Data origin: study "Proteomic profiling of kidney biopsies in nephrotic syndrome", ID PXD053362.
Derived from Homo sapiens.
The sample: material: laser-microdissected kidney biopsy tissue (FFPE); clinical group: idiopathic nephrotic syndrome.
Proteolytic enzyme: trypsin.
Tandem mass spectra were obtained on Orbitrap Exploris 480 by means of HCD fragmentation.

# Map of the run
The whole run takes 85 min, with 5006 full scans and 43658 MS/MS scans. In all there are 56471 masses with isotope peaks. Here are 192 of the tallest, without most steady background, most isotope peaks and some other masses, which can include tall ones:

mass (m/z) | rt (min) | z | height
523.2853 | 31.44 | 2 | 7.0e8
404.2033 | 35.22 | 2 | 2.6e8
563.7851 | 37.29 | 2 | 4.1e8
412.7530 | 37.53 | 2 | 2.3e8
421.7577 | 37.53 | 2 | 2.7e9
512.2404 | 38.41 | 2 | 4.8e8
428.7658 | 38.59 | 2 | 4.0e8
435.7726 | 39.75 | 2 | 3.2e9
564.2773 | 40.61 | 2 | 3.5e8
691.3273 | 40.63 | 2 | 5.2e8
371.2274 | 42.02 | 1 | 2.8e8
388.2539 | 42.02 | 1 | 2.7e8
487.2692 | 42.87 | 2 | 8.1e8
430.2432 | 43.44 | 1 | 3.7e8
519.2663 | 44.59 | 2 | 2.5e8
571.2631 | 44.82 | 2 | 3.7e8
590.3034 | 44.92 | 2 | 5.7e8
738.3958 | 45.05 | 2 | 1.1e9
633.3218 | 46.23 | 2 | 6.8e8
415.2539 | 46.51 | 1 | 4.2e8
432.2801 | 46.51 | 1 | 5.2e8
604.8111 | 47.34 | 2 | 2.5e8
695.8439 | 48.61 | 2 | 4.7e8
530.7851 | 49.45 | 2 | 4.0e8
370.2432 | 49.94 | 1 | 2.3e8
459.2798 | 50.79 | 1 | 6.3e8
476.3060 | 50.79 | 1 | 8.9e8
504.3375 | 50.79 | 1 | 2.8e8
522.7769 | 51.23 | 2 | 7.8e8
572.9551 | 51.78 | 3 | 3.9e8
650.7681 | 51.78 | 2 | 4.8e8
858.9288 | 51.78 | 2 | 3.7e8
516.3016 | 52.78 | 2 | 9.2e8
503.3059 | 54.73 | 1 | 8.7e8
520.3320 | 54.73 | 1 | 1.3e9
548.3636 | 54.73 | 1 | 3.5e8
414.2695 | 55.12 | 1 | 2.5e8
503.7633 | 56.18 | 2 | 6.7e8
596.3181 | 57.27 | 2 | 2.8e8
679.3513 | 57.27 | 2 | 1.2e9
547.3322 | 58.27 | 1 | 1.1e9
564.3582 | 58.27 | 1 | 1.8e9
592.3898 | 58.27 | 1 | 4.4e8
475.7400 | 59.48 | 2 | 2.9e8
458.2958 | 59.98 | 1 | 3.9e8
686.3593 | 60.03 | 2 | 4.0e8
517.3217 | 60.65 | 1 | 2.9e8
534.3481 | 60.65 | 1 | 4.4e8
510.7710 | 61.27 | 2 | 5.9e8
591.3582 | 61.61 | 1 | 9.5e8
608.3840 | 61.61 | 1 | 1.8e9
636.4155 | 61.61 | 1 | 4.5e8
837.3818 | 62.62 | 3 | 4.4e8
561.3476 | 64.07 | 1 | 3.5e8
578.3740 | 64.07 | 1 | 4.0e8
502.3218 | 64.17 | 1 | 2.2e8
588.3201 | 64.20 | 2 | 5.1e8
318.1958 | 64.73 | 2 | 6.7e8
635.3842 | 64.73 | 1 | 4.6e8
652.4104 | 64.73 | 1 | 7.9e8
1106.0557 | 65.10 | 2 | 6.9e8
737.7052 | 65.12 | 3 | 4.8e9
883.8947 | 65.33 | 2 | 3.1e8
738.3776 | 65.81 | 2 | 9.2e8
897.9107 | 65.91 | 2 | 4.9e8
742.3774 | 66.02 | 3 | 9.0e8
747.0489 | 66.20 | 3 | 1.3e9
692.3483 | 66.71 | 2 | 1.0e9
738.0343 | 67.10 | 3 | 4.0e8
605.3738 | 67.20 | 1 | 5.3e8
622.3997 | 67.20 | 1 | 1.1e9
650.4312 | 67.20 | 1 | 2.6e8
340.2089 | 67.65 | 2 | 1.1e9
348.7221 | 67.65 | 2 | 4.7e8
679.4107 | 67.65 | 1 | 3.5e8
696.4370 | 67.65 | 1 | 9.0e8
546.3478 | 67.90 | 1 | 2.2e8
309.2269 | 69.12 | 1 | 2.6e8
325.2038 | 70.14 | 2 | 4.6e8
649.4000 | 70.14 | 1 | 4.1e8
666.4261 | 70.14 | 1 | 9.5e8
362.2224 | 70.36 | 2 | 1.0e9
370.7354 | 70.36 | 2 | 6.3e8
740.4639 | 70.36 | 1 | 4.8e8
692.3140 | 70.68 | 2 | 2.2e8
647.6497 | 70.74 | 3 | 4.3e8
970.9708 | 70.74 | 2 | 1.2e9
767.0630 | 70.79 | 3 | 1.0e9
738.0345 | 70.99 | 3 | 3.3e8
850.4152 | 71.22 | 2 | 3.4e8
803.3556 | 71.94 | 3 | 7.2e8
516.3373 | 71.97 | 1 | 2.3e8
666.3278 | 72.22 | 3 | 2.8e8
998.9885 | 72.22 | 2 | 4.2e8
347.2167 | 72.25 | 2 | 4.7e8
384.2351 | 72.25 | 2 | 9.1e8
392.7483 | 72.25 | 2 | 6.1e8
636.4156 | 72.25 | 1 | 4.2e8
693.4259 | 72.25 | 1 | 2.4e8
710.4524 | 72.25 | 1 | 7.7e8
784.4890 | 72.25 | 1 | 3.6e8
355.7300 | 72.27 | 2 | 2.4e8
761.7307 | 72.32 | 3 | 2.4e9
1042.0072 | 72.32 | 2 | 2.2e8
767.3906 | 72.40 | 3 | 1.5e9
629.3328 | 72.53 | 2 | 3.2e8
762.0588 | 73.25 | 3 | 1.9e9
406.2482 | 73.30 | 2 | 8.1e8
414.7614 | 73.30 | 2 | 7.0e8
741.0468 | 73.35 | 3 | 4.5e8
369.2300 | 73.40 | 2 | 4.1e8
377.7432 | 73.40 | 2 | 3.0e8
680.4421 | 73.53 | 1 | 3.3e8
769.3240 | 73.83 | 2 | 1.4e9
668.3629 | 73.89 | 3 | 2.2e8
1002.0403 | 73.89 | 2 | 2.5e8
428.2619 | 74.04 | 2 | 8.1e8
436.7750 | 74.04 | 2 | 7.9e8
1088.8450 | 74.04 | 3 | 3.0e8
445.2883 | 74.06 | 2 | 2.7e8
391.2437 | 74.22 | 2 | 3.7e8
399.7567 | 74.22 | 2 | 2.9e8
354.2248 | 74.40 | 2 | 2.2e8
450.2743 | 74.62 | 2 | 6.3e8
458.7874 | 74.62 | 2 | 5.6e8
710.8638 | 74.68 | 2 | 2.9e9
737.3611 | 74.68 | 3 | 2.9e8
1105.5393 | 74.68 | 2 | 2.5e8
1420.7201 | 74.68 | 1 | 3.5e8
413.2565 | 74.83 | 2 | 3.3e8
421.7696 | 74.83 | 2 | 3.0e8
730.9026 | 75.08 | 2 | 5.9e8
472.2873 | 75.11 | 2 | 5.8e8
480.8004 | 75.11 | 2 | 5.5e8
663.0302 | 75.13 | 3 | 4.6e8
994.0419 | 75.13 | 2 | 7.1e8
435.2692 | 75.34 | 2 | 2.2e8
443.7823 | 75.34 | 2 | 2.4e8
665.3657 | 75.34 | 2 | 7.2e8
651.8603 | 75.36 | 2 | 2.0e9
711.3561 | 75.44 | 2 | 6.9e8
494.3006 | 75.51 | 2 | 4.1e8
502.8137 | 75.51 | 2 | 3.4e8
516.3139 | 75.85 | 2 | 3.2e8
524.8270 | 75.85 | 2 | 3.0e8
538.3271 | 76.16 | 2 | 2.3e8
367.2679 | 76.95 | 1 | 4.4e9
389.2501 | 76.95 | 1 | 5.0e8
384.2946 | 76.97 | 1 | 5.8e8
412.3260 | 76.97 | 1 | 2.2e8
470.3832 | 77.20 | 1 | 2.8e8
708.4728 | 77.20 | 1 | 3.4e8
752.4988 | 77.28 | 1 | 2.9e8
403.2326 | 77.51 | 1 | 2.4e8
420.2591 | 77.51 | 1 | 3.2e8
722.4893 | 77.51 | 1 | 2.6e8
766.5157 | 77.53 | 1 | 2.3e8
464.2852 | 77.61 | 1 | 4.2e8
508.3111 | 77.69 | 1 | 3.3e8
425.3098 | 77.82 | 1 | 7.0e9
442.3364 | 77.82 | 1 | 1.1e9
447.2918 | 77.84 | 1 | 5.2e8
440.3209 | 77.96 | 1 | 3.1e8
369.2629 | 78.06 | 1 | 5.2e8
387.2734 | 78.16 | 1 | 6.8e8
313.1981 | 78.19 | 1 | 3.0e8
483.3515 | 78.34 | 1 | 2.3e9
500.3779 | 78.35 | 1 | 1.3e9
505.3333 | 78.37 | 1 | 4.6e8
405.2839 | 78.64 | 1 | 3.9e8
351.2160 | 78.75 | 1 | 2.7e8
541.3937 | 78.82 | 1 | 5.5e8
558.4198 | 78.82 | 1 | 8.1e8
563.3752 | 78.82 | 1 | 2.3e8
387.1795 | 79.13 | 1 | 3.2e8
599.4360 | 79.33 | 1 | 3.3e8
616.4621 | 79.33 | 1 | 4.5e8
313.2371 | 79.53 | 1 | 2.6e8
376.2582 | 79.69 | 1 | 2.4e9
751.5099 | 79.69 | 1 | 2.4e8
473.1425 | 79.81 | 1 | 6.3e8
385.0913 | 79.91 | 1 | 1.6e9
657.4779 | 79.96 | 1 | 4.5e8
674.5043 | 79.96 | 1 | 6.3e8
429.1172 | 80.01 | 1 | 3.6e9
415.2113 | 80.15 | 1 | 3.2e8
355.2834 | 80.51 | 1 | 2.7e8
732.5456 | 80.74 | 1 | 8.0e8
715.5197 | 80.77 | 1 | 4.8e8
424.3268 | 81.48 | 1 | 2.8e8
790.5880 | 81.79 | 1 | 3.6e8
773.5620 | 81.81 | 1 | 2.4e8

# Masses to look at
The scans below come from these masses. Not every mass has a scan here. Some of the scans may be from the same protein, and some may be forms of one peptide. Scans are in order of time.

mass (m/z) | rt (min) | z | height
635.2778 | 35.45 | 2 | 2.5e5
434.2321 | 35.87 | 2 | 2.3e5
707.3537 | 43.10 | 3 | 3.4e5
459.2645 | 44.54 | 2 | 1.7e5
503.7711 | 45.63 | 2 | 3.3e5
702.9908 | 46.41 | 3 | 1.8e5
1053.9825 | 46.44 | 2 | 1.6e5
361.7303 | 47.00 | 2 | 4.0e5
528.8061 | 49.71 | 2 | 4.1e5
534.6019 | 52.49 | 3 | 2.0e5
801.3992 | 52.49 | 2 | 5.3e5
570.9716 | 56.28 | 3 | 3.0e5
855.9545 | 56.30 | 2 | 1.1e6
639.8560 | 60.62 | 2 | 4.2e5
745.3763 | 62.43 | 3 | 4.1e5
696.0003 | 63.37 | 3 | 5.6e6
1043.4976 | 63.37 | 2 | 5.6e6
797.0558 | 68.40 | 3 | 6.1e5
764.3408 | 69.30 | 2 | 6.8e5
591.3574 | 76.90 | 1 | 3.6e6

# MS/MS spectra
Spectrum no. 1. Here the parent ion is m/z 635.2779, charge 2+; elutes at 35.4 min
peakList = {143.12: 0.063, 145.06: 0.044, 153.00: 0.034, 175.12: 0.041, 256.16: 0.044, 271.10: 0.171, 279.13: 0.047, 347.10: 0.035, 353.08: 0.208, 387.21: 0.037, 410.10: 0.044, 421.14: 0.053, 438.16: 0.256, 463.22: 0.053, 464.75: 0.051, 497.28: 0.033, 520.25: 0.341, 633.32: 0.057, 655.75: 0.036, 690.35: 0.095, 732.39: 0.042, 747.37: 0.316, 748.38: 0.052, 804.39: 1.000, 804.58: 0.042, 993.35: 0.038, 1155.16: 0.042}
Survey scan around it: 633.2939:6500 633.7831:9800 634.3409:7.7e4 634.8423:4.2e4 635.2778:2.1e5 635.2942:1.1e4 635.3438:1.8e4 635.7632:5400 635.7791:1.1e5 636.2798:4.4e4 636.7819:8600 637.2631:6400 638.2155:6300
Sequences that fit: no peptide assigned

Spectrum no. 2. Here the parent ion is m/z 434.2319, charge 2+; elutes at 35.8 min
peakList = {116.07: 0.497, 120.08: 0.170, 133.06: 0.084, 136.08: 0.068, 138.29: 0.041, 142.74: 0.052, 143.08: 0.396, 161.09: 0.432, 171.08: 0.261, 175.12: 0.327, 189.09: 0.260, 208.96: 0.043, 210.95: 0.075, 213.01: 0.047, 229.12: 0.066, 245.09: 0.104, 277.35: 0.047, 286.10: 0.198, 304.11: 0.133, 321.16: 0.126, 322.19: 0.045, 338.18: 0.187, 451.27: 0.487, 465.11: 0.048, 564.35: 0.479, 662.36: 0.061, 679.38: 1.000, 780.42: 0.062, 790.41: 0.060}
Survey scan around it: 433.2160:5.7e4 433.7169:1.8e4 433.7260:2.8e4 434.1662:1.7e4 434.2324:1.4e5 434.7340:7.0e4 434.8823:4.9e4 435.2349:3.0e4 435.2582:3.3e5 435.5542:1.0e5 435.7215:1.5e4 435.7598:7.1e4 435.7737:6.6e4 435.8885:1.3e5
Sequences that fit:
1. STDILYR - 0.99
Source protein: Acyl-coenzyme A synthetase ACSM2B, mitochondrial (ACSM2B, Q68CK6) (or a close relative)
Peak annotations:
m/z 136.08: immonium Y
m/z 161.09: a2
m/z 171.08: b2-H2O
m/z 175.12: y1
m/z 189.09: b2
m/z 229.12: int DI
m/z 286.10: b3-H2O
m/z 304.11: b3
m/z 321.16: y2-NH3
m/z 338.18: y2
m/z 451.27: y3
m/z 564.35: y4
m/z 662.36: y5-NH3
m/z 679.38: y5
m/z 780.42: y6

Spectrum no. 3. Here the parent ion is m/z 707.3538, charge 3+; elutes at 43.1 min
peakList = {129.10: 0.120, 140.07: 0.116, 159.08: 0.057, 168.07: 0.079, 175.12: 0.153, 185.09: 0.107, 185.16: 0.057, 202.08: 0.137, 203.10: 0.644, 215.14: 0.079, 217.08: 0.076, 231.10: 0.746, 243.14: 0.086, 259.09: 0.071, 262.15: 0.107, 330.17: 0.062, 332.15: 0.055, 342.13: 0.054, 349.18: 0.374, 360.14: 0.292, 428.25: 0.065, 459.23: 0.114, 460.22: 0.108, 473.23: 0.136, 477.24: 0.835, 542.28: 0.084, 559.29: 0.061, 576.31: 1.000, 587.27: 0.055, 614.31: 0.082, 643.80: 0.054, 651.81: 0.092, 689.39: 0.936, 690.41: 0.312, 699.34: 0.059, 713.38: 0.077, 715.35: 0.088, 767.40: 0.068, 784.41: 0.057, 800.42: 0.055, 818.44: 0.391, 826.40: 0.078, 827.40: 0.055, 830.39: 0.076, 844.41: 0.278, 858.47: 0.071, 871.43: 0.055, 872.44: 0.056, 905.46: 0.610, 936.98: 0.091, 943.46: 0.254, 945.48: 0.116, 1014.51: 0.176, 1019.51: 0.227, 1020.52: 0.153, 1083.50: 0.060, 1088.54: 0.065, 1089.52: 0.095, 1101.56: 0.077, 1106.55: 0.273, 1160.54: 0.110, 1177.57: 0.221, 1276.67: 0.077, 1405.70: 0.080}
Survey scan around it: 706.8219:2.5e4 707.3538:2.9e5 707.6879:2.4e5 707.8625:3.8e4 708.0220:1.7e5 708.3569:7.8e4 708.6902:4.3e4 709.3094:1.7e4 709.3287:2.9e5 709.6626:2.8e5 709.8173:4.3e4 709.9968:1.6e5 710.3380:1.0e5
Sequences that fit:
1. TEELNKEVASNSELVQSSR - 0.99
Source protein: Keratin, type I cytoskeletal 16 (KRT16, P08779) (or a close relative), a common contaminant
Peak annotations:
m/z 159.08: int AS
m/z 175.12: y1
m/z 202.08: int SN
m/z 203.10: a2
m/z 217.08: int SE
m/z 231.10: b2
m/z 243.14: int NK
m/z 259.09: int EE
m/z 262.15: y2
m/z 330.17: int SEL
m/z 332.15: y3-NH3
m/z 342.13: b3-H2O
m/z 349.18: y3
m/z 360.14: b3
m/z 459.23: y4-H2O
m/z 460.22: y4-NH3
m/z 473.23: b4
m/z 477.24: y4
m/z 559.29: y5-NH3
m/z 576.31: y5
m/z 587.27: b5
m/z 651.81: b12^2+
m/z 689.39: y6
m/z 715.35: b6
m/z 767.40: y14^2+
m/z 800.42: y7-H2O
m/z 818.44: y7
m/z 826.40: b7-H2O
m/z 844.41: b7
m/z 872.44: y16-NH3^2+
m/z 905.46: y8
m/z 936.98: y17-NH3^2+
m/z 943.46: b8
m/z 945.48: y17^2+
m/z 1014.51: b9
m/z 1019.51: y9
m/z 1088.54: y10-H2O
m/z 1089.52: y10-NH3
m/z 1101.56: b10
m/z 1106.55: y10
m/z 1160.54: y11-NH3
m/z 1177.57: y11
m/z 1276.67: y12
m/z 1405.70: y13

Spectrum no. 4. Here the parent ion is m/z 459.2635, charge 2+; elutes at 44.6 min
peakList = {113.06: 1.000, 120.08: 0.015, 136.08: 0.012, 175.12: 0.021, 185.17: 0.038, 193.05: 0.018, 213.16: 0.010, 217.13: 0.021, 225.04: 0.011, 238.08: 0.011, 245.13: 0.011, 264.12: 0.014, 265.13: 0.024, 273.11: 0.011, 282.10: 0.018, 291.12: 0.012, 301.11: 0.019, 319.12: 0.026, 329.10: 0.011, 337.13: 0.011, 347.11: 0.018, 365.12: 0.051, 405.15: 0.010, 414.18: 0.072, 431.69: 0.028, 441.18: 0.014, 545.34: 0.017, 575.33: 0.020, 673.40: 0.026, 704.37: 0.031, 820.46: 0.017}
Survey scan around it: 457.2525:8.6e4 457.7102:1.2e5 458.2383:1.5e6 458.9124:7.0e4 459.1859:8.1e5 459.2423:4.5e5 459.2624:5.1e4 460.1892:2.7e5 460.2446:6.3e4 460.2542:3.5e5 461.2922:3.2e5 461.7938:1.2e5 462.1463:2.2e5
Sequences that fit:
1. PFQLVTGR - 0.80
2. another sequence or form - 0.20
Source protein: Alcohol dehydrogenase class-3 (ADH5, P11766), if the peptide is right
Peak annotations:
m/z 120.08: immonium F
m/z 175.12: y1
m/z 217.13: a2
m/z 245.13: b2
m/z 545.34: y5
m/z 673.40: y6
m/z 820.46: y7

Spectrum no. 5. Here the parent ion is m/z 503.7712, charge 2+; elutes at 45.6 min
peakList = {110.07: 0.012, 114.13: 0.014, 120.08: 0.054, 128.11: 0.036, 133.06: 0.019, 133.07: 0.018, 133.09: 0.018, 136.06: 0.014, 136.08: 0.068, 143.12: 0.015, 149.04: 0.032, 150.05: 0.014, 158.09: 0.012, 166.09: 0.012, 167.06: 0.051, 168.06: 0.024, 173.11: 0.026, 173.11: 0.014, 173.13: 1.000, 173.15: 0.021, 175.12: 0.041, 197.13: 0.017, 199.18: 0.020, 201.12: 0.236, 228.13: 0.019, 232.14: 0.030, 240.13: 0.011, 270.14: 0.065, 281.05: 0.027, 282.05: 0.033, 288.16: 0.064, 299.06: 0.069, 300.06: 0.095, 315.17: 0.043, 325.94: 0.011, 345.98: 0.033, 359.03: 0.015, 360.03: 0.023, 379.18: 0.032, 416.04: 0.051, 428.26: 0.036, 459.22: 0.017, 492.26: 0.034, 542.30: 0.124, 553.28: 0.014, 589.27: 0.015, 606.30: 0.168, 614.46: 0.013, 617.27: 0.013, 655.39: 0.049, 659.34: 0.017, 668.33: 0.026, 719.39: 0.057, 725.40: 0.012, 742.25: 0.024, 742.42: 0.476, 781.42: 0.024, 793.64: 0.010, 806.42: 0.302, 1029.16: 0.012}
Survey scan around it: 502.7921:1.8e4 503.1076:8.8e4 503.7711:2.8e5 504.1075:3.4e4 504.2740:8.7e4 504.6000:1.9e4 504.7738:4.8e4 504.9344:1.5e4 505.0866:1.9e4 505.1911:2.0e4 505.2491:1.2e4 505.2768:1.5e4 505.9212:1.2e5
Sequences that fit:
1. SISINLM(ox)GR - 0.99
Source protein: Keratin, type II cytoskeletal 1b (KRT77, Q7Z794) (or a close relative), a common contaminant
Peak annotations:
m/z 158.09: y1-NH3
m/z 173.13: a2
m/z 175.12: y1
m/z 201.12: b2
m/z 228.13: int IN
m/z 232.14: y2
m/z 270.14: b3-H2O
m/z 288.16: b3
m/z 379.18: y3
m/z 428.26: y4-CH4SO
m/z 492.26: y4
m/z 542.30: y5-CH4SO
m/z 589.27: y5-NH3
m/z 606.30: y5
m/z 655.39: y6-CH4SO
m/z 719.39: y6
m/z 742.42: y7-CH4SO
m/z 806.42: y7

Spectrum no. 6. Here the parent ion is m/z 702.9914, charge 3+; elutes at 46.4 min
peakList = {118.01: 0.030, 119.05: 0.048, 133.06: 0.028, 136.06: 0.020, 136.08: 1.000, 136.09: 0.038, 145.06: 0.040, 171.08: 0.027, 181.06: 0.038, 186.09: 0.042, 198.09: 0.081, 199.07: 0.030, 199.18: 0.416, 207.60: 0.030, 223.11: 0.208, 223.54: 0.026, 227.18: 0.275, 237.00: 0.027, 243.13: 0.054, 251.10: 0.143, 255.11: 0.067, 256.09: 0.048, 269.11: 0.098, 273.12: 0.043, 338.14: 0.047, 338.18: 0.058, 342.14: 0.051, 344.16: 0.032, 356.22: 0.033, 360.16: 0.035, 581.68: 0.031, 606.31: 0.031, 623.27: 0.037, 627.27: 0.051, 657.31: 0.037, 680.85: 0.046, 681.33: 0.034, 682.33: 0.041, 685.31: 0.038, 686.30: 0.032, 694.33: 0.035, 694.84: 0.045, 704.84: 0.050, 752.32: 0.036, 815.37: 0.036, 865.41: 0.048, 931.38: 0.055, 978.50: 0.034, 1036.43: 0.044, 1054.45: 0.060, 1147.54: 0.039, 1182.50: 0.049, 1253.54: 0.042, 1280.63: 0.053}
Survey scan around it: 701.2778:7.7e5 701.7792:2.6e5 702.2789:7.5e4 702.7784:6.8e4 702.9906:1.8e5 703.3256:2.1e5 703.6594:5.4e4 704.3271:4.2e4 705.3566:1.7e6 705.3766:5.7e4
Sequences that fit:
1. LLEGEDAHLSSQQASGQSYS - 0.90
Source protein: Keratin, type I cytoskeletal 16 (KRT16, P08779) (or a close relative), a common contaminant
Peak annotations:
m/z 136.08: immonium Y
m/z 145.06: int SG
m/z 186.09: int GQ
m/z 199.18: a2
m/z 227.18: b2
m/z 243.13: int LE
m/z 251.10: y2-H2O
m/z 255.11: int SGQ-H2O
m/z 269.11: y2
m/z 273.12: int SGQ
m/z 338.14: y3-H2O
m/z 338.18: int HLS
m/z 344.16: int SQQ
m/z 356.22: b3
m/z 360.16: int SGQS
m/z 657.31: b6
m/z 704.84: b13^2+
m/z 865.41: b8
m/z 978.50: b9
m/z 1280.63: b12

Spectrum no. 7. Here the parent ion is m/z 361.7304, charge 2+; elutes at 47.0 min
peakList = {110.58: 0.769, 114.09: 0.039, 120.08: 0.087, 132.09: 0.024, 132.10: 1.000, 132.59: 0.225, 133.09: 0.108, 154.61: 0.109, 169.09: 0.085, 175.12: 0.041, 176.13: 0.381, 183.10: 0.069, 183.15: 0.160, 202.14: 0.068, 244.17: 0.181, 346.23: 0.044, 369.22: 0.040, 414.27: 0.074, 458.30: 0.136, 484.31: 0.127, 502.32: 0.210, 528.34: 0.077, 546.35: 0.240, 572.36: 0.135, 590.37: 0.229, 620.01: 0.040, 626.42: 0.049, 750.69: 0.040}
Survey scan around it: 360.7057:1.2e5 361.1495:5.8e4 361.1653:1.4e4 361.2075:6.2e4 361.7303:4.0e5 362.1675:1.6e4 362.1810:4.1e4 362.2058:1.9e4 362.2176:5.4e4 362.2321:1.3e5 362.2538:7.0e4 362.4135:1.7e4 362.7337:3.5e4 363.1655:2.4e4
Sequences that fit: not identified

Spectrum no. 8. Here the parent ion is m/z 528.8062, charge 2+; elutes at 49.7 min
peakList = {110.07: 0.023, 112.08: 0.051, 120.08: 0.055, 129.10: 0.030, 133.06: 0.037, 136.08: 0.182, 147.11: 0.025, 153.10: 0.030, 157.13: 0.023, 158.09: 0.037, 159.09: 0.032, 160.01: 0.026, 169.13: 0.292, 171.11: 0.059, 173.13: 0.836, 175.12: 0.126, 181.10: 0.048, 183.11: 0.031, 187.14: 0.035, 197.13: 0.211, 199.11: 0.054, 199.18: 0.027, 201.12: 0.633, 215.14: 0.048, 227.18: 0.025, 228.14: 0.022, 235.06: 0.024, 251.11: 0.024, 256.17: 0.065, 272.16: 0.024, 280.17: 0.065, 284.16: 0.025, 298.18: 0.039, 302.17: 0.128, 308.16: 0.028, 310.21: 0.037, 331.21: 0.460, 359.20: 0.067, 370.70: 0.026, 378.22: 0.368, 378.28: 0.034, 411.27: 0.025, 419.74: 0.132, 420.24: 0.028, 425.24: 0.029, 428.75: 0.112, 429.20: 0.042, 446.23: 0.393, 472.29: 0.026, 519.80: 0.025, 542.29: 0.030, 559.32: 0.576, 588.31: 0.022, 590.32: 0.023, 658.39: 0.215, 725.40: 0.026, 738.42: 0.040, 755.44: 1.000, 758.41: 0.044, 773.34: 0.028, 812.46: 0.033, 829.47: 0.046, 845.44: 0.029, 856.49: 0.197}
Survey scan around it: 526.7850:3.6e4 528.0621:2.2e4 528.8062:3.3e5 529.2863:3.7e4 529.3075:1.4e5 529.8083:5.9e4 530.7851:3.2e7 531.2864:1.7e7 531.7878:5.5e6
Sequences that fit:
1. SLTPVLDGVR - 0.99
Source protein: Collagen alpha-1(VII) chain (COL7A1, Q02388)
Peak annotations:
m/z 158.09: y1-NH3
m/z 169.13: int PV-CO
m/z 171.11: int TP-CO
m/z 173.13: a2
m/z 175.12: y1
m/z 181.10: int TP-H2O
m/z 183.11: b2-H2O
m/z 187.14: int LT-CO
m/z 197.13: int PV
m/z 199.11: int TP
m/z 201.12: b2
m/z 215.14: int LT
m/z 280.17: y5^2+
m/z 284.16: b3-H2O
m/z 298.18: int TPV
m/z 302.17: b3
m/z 310.21: int PVL
m/z 331.21: y3
m/z 378.22: y7^2+
m/z 419.74: y8-H2O^2+
m/z 425.24: int PVLD
m/z 428.75: y8^2+
m/z 429.20: y4-NH3
m/z 446.23: y4
m/z 519.80: parent-H2O^2+
m/z 542.29: y5-NH3
m/z 559.32: y5
m/z 658.39: y6
m/z 738.42: y7-NH3
m/z 755.44: y7
m/z 856.49: y8

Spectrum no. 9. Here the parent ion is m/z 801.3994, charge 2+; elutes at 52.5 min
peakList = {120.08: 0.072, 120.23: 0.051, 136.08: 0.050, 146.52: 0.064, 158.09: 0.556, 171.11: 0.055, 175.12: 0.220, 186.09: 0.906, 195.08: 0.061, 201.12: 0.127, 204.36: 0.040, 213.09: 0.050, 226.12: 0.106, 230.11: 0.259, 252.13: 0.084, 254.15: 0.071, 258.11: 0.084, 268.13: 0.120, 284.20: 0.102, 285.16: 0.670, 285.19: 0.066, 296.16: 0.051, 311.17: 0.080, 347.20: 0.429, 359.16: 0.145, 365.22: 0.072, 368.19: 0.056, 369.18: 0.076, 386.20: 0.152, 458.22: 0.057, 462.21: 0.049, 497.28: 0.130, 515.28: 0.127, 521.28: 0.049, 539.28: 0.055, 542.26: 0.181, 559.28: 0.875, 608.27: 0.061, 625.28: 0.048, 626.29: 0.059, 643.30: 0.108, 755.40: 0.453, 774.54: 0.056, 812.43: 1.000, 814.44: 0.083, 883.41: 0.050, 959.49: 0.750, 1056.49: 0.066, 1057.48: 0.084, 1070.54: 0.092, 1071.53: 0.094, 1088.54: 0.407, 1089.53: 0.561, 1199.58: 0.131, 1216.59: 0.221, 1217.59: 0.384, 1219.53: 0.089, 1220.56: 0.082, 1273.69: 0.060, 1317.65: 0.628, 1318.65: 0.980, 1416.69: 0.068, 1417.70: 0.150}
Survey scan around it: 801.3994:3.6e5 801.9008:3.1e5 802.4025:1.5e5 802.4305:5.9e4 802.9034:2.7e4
Sequences that fit:
1. NAVTQEFGPVPDTAR - 0.99
Source protein: Aconitate hydratase, mitochondrial (ACO2, Q99798)
Peak annotations:
m/z 120.08: immonium F
m/z 158.09: a2
m/z 171.11: int AV
m/z 175.12: y1
m/z 186.09: b2
m/z 201.12: int VT
m/z 213.09: int PD
m/z 230.11: int TQ
m/z 254.15: int GPV
m/z 258.11: int QE
m/z 268.13: b3-NH3
m/z 285.16: b3
m/z 347.20: y3
m/z 359.16: int TQE
m/z 368.19: b4-H2O
m/z 369.18: b4-NH3
m/z 386.20: b4
m/z 458.22: int VTQE
m/z 542.26: y5-NH3
m/z 559.28: y5
m/z 643.30: b6
m/z 755.40: y7
m/z 812.43: y8
m/z 959.49: y9
m/z 1088.54: y10
m/z 1199.58: y11-NH3
m/z 1216.59: y11
m/z 1317.65: y12
m/z 1318.65: y12 isotope
m/z 1416.69: y13

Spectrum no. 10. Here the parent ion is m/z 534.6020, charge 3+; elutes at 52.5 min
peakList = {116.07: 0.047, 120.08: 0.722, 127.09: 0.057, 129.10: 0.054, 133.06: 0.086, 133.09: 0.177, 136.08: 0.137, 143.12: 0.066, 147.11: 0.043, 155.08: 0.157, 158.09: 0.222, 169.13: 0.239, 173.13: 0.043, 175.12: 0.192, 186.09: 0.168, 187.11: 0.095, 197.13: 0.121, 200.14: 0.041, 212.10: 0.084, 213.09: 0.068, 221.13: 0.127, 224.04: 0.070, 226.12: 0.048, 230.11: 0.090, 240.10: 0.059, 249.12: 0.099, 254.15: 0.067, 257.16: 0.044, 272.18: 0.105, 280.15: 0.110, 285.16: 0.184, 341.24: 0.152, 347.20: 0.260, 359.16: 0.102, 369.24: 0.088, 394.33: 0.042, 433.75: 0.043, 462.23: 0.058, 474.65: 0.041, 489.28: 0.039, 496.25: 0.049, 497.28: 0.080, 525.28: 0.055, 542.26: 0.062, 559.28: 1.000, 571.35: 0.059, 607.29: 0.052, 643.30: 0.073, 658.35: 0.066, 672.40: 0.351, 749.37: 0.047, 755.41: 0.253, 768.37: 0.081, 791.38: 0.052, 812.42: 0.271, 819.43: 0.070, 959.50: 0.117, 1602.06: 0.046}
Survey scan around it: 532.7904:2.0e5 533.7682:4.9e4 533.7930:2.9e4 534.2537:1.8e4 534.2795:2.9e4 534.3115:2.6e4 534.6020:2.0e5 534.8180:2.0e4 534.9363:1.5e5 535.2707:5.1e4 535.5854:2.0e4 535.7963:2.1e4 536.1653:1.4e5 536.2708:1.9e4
Same neutral mass as scan 9, at another charge and at about the same time. The peaks in common include scan 9's b3, b6, y1, y3, y5, y7, y8 and y9.
Sequences that fit:
1. NAVTQEFGPVPDTAR - 0.99
Source protein: Aconitate hydratase, mitochondrial (ACO2, Q99798)
Peak annotations:
m/z 120.08: immonium F
m/z 127.09: int GP-CO
m/z 155.08: int GP
m/z 158.09: a2
m/z 169.13: int PV-CO
m/z 175.12: y1
m/z 186.09: b2
m/z 197.13: int PV
m/z 212.10: int TQ-H2O
m/z 213.09: int PD
m/z 230.11: int TQ
m/z 254.15: int GPV
m/z 257.16: a3
m/z 280.15: y5^2+
m/z 285.16: b3
m/z 347.20: y3
m/z 359.16: int TQE
m/z 462.23: y4
m/z 496.25: b5-H2O
m/z 542.26: y5-NH3
m/z 559.28: y5
m/z 643.30: b6
m/z 658.35: y6
m/z 755.41: y7
m/z 812.42: y8
m/z 959.50: y9

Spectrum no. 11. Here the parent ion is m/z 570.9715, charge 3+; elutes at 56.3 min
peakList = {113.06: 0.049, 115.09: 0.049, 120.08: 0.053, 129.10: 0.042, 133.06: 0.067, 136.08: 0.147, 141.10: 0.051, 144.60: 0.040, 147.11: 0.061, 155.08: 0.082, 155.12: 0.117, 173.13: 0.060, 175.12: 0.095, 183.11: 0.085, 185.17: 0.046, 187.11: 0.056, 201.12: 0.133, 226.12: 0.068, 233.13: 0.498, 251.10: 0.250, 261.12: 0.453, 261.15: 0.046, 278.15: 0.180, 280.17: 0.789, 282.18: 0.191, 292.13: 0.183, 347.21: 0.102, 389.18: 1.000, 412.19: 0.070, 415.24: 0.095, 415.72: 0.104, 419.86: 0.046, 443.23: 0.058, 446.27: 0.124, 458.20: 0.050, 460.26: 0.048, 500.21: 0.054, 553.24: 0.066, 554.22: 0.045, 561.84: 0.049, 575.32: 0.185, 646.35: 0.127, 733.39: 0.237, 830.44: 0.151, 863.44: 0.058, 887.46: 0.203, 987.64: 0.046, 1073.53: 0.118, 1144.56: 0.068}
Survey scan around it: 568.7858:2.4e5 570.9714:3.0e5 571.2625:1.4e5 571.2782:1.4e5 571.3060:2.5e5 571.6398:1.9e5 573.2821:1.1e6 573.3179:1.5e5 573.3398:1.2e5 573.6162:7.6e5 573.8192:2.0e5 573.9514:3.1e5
Sequences that fit:
1. LSVLGPAGEGPSAEVTAR - 0.99
Source protein: Collagen alpha-1(VII) chain (COL7A1, Q02388)
Peak annotations:
m/z 173.13: a2
m/z 175.12: y1
m/z 183.11: b2-H2O
m/z 201.12: b2
m/z 226.12: int GPA
m/z 282.18: b3-H2O
m/z 347.21: y3
m/z 412.19: int PAGEG
m/z 415.72: y8^2+
m/z 446.27: y4
m/z 575.32: y5
m/z 646.35: y6
m/z 733.39: y7
m/z 830.44: y8
m/z 887.46: y9
m/z 1073.53: y11
m/z 1144.56: y12

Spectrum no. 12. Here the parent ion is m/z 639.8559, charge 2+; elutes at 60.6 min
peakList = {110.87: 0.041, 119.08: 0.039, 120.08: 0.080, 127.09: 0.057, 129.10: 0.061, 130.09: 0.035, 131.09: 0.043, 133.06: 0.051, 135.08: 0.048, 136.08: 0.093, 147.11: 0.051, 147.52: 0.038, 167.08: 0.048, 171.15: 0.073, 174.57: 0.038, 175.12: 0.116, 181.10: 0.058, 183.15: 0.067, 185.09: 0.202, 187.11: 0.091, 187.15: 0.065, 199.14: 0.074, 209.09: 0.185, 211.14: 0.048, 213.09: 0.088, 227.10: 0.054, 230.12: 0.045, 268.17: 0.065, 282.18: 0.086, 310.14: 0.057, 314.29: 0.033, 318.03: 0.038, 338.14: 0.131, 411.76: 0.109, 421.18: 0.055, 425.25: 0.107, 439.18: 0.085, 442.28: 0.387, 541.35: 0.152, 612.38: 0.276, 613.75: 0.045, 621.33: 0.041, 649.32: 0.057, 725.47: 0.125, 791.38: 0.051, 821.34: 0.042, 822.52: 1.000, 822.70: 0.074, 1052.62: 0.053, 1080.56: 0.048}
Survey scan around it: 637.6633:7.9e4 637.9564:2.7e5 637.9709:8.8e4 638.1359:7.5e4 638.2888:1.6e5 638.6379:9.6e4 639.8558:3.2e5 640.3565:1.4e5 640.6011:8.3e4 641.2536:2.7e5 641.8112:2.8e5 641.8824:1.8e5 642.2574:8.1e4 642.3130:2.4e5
Sequences that fit:
1. EPETPLAVPGLR - 0.99
Source protein: Collagen alpha-1(VII) chain (COL7A1, Q02388)
Peak annotations:
m/z 175.12: y1
m/z 183.15: int PL-CO
m/z 209.09: b2-H2O
m/z 211.14: int PL
m/z 227.10: b2
m/z 268.17: int AVP
m/z 282.18: int PLA
m/z 338.14: b3-H2O
m/z 411.76: y8^2+
m/z 425.25: y4-NH3
m/z 439.18: b4-H2O
m/z 442.28: y4
m/z 541.35: y5
m/z 612.38: y6
m/z 649.32: b6-H2O
m/z 725.47: y7
m/z 822.52: y8
m/z 1052.62: y10

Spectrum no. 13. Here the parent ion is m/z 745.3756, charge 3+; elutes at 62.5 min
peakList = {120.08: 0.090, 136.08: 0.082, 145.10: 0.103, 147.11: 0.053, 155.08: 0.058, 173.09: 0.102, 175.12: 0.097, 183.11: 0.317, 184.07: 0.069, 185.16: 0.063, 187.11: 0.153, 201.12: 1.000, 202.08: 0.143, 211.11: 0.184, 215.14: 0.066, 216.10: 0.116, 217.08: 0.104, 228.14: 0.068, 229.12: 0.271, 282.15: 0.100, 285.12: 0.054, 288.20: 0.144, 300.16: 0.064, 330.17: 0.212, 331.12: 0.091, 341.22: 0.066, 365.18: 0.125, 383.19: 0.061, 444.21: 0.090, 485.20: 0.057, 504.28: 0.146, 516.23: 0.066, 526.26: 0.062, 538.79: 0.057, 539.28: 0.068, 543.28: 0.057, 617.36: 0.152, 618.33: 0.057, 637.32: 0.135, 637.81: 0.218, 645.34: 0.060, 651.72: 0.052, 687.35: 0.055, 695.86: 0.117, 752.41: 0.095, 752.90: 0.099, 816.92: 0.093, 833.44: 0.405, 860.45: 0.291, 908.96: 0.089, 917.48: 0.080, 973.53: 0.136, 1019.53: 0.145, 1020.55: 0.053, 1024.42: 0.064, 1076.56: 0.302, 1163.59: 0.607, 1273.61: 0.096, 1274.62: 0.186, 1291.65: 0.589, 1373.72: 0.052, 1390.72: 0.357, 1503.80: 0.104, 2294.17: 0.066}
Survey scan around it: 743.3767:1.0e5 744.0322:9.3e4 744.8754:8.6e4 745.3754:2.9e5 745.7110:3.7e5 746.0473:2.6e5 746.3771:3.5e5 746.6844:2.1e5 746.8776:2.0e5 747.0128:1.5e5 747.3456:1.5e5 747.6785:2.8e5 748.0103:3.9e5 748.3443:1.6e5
Sequences that fit:
1. EVATNSELVQSGK(cm)SEISELR - 0.75
2. another sequence or form - 0.25
Source protein: Keratin, type I cytoskeletal 14 (KRT14, P02533) (or a close relative), a common contaminant, if the peptide is right
Peak annotations:
m/z 145.10: int AT-CO
m/z 155.08: int AT-H2O
m/z 173.09: int AT
m/z 175.12: y1
m/z 184.07: int NS-H2O
m/z 201.12: a2
m/z 202.08: int NS
m/z 211.11: b2-H2O
m/z 216.10: int TN
m/z 217.08: int SE
m/z 228.14: int VQ
m/z 229.12: b2
m/z 282.15: b3-H2O
m/z 288.20: y2
m/z 300.16: b3
m/z 330.17: int SEL
m/z 331.12: int NSE
m/z 341.22: int LVQ
m/z 383.19: b4-H2O
m/z 444.21: int NSEL
m/z 504.28: y4
m/z 538.79: y9^2+
m/z 617.36: y5
m/z 637.32: y11-H2O^2+
m/z 637.81: y11-NH3^2+
m/z 687.35: y12-NH3^2+
m/z 695.86: y12^2+
m/z 752.41: y13^2+
m/z 752.90: y13^2+ isotope
m/z 816.92: y14^2+
m/z 833.44: y7
m/z 860.45: y15^2+
m/z 908.96: y16-NH3^2+
m/z 917.48: y16^2+
m/z 1019.53: y8
m/z 1076.56: y9
m/z 1163.59: y10
m/z 1274.62: y11-NH3
m/z 1291.65: y11
m/z 1390.72: y12
m/z 1503.80: y13

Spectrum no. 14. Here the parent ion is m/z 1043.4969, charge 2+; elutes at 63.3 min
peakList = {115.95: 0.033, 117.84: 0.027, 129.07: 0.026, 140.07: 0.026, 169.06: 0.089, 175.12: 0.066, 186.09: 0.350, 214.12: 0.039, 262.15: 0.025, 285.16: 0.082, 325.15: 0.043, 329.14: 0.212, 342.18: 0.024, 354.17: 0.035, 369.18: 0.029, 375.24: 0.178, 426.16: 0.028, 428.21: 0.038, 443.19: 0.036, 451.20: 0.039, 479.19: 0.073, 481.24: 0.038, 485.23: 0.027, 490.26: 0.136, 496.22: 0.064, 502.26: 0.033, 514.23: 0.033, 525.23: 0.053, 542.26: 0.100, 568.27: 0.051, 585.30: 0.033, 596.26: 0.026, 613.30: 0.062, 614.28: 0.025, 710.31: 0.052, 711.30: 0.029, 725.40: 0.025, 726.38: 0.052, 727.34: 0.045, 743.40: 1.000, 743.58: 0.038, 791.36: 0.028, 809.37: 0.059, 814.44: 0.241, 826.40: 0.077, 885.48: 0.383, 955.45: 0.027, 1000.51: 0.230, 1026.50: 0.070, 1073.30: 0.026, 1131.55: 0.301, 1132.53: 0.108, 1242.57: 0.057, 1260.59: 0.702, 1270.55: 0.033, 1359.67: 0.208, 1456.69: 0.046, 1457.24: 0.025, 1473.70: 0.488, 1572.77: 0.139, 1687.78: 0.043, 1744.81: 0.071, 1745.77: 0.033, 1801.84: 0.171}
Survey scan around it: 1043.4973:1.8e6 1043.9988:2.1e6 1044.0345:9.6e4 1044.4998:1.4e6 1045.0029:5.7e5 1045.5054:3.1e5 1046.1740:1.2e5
Sequences that fit:
1. GQVGGDVNVEMDAAPGVDLSR - 0.99
Source protein: Keratin, type I cytoskeletal 14 (KRT14, P02533) (or a close relative), a common contaminant
Peak annotations:
m/z 169.06: b2-NH3
m/z 175.12: y1
m/z 186.09: b2
m/z 214.12: int VN
m/z 262.15: y2
m/z 285.16: b3
m/z 325.15: b4-NH3
m/z 329.14: int DVN
m/z 342.18: b4
m/z 369.18: int PGVD
m/z 375.24: y3
m/z 428.21: int DVNV
m/z 490.26: y4
m/z 496.22: b6-H2O
m/z 514.23: b6
m/z 585.30: a7
m/z 596.26: b7-NH3
m/z 613.30: b7
m/z 710.31: b8-NH3
m/z 725.40: y7-H2O
m/z 726.38: y7-NH3
m/z 727.34: b8
m/z 743.40: y7
m/z 809.37: b9-NH3
m/z 814.44: y8
m/z 826.40: b9
m/z 885.48: y9
m/z 955.45: b10
m/z 1000.51: y10
m/z 1131.55: y11
m/z 1242.57: y12-H2O
m/z 1260.59: y12
m/z 1359.67: y13
m/z 1473.70: y14
m/z 1572.77: y15
m/z 1744.81: y17
m/z 1801.84: y18

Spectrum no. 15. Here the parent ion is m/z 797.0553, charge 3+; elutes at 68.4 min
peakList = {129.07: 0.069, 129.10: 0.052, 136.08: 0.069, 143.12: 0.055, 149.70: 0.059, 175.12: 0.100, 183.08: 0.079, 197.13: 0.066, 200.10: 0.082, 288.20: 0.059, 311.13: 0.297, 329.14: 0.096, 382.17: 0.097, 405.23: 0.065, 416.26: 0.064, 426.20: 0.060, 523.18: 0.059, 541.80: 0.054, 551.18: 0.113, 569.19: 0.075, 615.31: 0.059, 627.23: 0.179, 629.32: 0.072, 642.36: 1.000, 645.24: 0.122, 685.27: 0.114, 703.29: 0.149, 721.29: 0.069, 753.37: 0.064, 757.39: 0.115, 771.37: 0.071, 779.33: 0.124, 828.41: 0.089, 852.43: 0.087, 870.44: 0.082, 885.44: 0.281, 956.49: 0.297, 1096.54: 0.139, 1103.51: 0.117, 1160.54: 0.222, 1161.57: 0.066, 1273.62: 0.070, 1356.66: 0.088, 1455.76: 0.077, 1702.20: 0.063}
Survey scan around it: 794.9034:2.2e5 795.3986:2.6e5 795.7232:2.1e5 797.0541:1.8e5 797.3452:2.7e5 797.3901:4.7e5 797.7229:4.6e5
Sequences that fit:
1. EAQASGLNVVM(ox)LGM(ox)AGADPEQLR - 0.99
Source protein: Collagen alpha-1(VII) chain (COL7A1, Q02388)
Peak annotations:
m/z 129.07: int AG
m/z 175.12: y1
m/z 183.08: b2-H2O
m/z 200.10: int AQ
m/z 288.20: y2
m/z 311.13: b3-H2O
m/z 329.14: b3
m/z 382.17: b4-H2O
m/z 416.26: y3
m/z 642.36: y5
m/z 757.39: y6
m/z 771.37: b8
m/z 828.41: y7
m/z 852.43: b9-H2O
m/z 870.44: b9
m/z 885.44: y8
m/z 956.49: y9
m/z 1096.54: y11-CH4SO
m/z 1103.51: y10
m/z 1160.54: y11
m/z 1273.62: y12
m/z 1356.66: y13-CH4SO

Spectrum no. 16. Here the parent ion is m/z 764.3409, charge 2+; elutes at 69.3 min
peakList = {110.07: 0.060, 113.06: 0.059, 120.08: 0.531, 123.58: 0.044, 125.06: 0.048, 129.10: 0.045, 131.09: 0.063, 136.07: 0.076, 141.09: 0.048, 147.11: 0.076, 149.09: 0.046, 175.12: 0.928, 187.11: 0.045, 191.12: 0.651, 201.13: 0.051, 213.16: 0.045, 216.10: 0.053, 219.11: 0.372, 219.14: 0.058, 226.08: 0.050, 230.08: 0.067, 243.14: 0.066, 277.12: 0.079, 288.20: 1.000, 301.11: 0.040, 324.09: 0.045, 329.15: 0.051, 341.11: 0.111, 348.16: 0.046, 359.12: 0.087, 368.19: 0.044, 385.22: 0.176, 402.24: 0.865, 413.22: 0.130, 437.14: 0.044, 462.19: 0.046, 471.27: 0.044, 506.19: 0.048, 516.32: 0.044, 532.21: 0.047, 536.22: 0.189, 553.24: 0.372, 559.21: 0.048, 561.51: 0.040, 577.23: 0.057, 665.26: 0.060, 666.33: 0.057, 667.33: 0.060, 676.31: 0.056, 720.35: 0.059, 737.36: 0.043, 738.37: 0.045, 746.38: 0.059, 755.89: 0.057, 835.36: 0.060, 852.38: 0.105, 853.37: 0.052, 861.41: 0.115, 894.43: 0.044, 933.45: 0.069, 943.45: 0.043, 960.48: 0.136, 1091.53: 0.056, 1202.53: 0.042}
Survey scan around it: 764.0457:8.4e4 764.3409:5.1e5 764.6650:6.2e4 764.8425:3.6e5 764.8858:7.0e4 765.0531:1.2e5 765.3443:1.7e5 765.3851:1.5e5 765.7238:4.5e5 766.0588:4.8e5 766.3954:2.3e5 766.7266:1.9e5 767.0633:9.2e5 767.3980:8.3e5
Sequences that fit:
1. AFENDVDALC(triox)NLR - 0.90
Source protein: Propionyl-CoA carboxylase beta chain, mitochondrial (PCCB, P05166)
Peak annotations:
m/z 120.08: immonium F
m/z 175.12: y1
m/z 191.12: a2
m/z 219.11: b2
m/z 230.08: int ND
m/z 277.12: int FE
m/z 288.20: y2
m/z 329.15: int NDV
m/z 341.11: int END-H2O
m/z 348.16: b3
m/z 359.12: int END
m/z 385.22: y3-NH3
m/z 402.24: y3
m/z 462.19: b4
m/z 506.19: int FEND
m/z 536.22: y4-NH3
m/z 553.24: y4
m/z 559.21: b5-H2O
m/z 577.23: b5
m/z 666.33: y5
m/z 676.31: b6
m/z 720.35: y6-NH3
m/z 737.36: y6
m/z 835.36: y7-NH3
m/z 852.38: y7
m/z 933.45: y8-H2O

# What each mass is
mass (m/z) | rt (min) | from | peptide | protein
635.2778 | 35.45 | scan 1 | unlabelled | -
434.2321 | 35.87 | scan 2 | STDILYR | ACSM2B (or a close relative)
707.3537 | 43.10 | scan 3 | TEELNKEVASNSELVQSSR | KRT16 (or a close relative), a contaminant
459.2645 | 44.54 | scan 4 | PFQLVTGR (uncertain) | ADH5, if the peptide is right
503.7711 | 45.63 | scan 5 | SISINLM(ox)GR | KRT77 (or a close relative), a contaminant
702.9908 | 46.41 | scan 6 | LLEGEDAHLSSQQASGQSYS | KRT16 (or a close relative), a contaminant
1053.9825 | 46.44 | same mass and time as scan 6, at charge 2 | LLEGEDAHLSSQQASGQSYS | KRT16 (or a close relative), a contaminant
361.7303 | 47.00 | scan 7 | unlabelled | -
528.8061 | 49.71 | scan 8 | SLTPVLDGVR | COL7A1
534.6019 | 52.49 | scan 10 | NAVTQEFGPVPDTAR | ACO2
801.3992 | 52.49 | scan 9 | NAVTQEFGPVPDTAR | ACO2
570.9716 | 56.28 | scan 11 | LSVLGPAGEGPSAEVTAR | COL7A1
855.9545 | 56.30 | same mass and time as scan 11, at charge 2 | LSVLGPAGEGPSAEVTAR | COL7A1
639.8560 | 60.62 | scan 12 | EPETPLAVPGLR | COL7A1
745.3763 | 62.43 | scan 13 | EVATNSELVQSGK(cm)SEISELR (uncertain) | KRT14 (or a close relative), a contaminant, if the peptide is right
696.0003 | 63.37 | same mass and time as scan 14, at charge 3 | GQVGGDVNVEMDAAPGVDLSR | KRT14 (or a close relative), a contaminant
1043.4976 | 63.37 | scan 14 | GQVGGDVNVEMDAAPGVDLSR | KRT14 (or a close relative), a contaminant
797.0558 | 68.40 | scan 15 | EAQASGLNVVM(ox)LGM(ox)AGADPEQLR | COL7A1
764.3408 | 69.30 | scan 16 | AFENDVDALC(triox)NLR | PCCB
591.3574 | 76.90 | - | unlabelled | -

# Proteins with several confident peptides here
- Scans 3 and 6: 2 peptides of Keratin, type I cytoskeletal 16 (KRT16, P08779), a common contaminant. These scans cover residues 312-330 and 420-439 of its 473 residues.
- Scans 8, 11, 12 and 15: 4 peptides of Collagen alpha-1(VII) chain (COL7A1, Q02388). These scans cover residues 594-605, 934-951, 1027-1036 and 1179-1201 of its 2944 residues.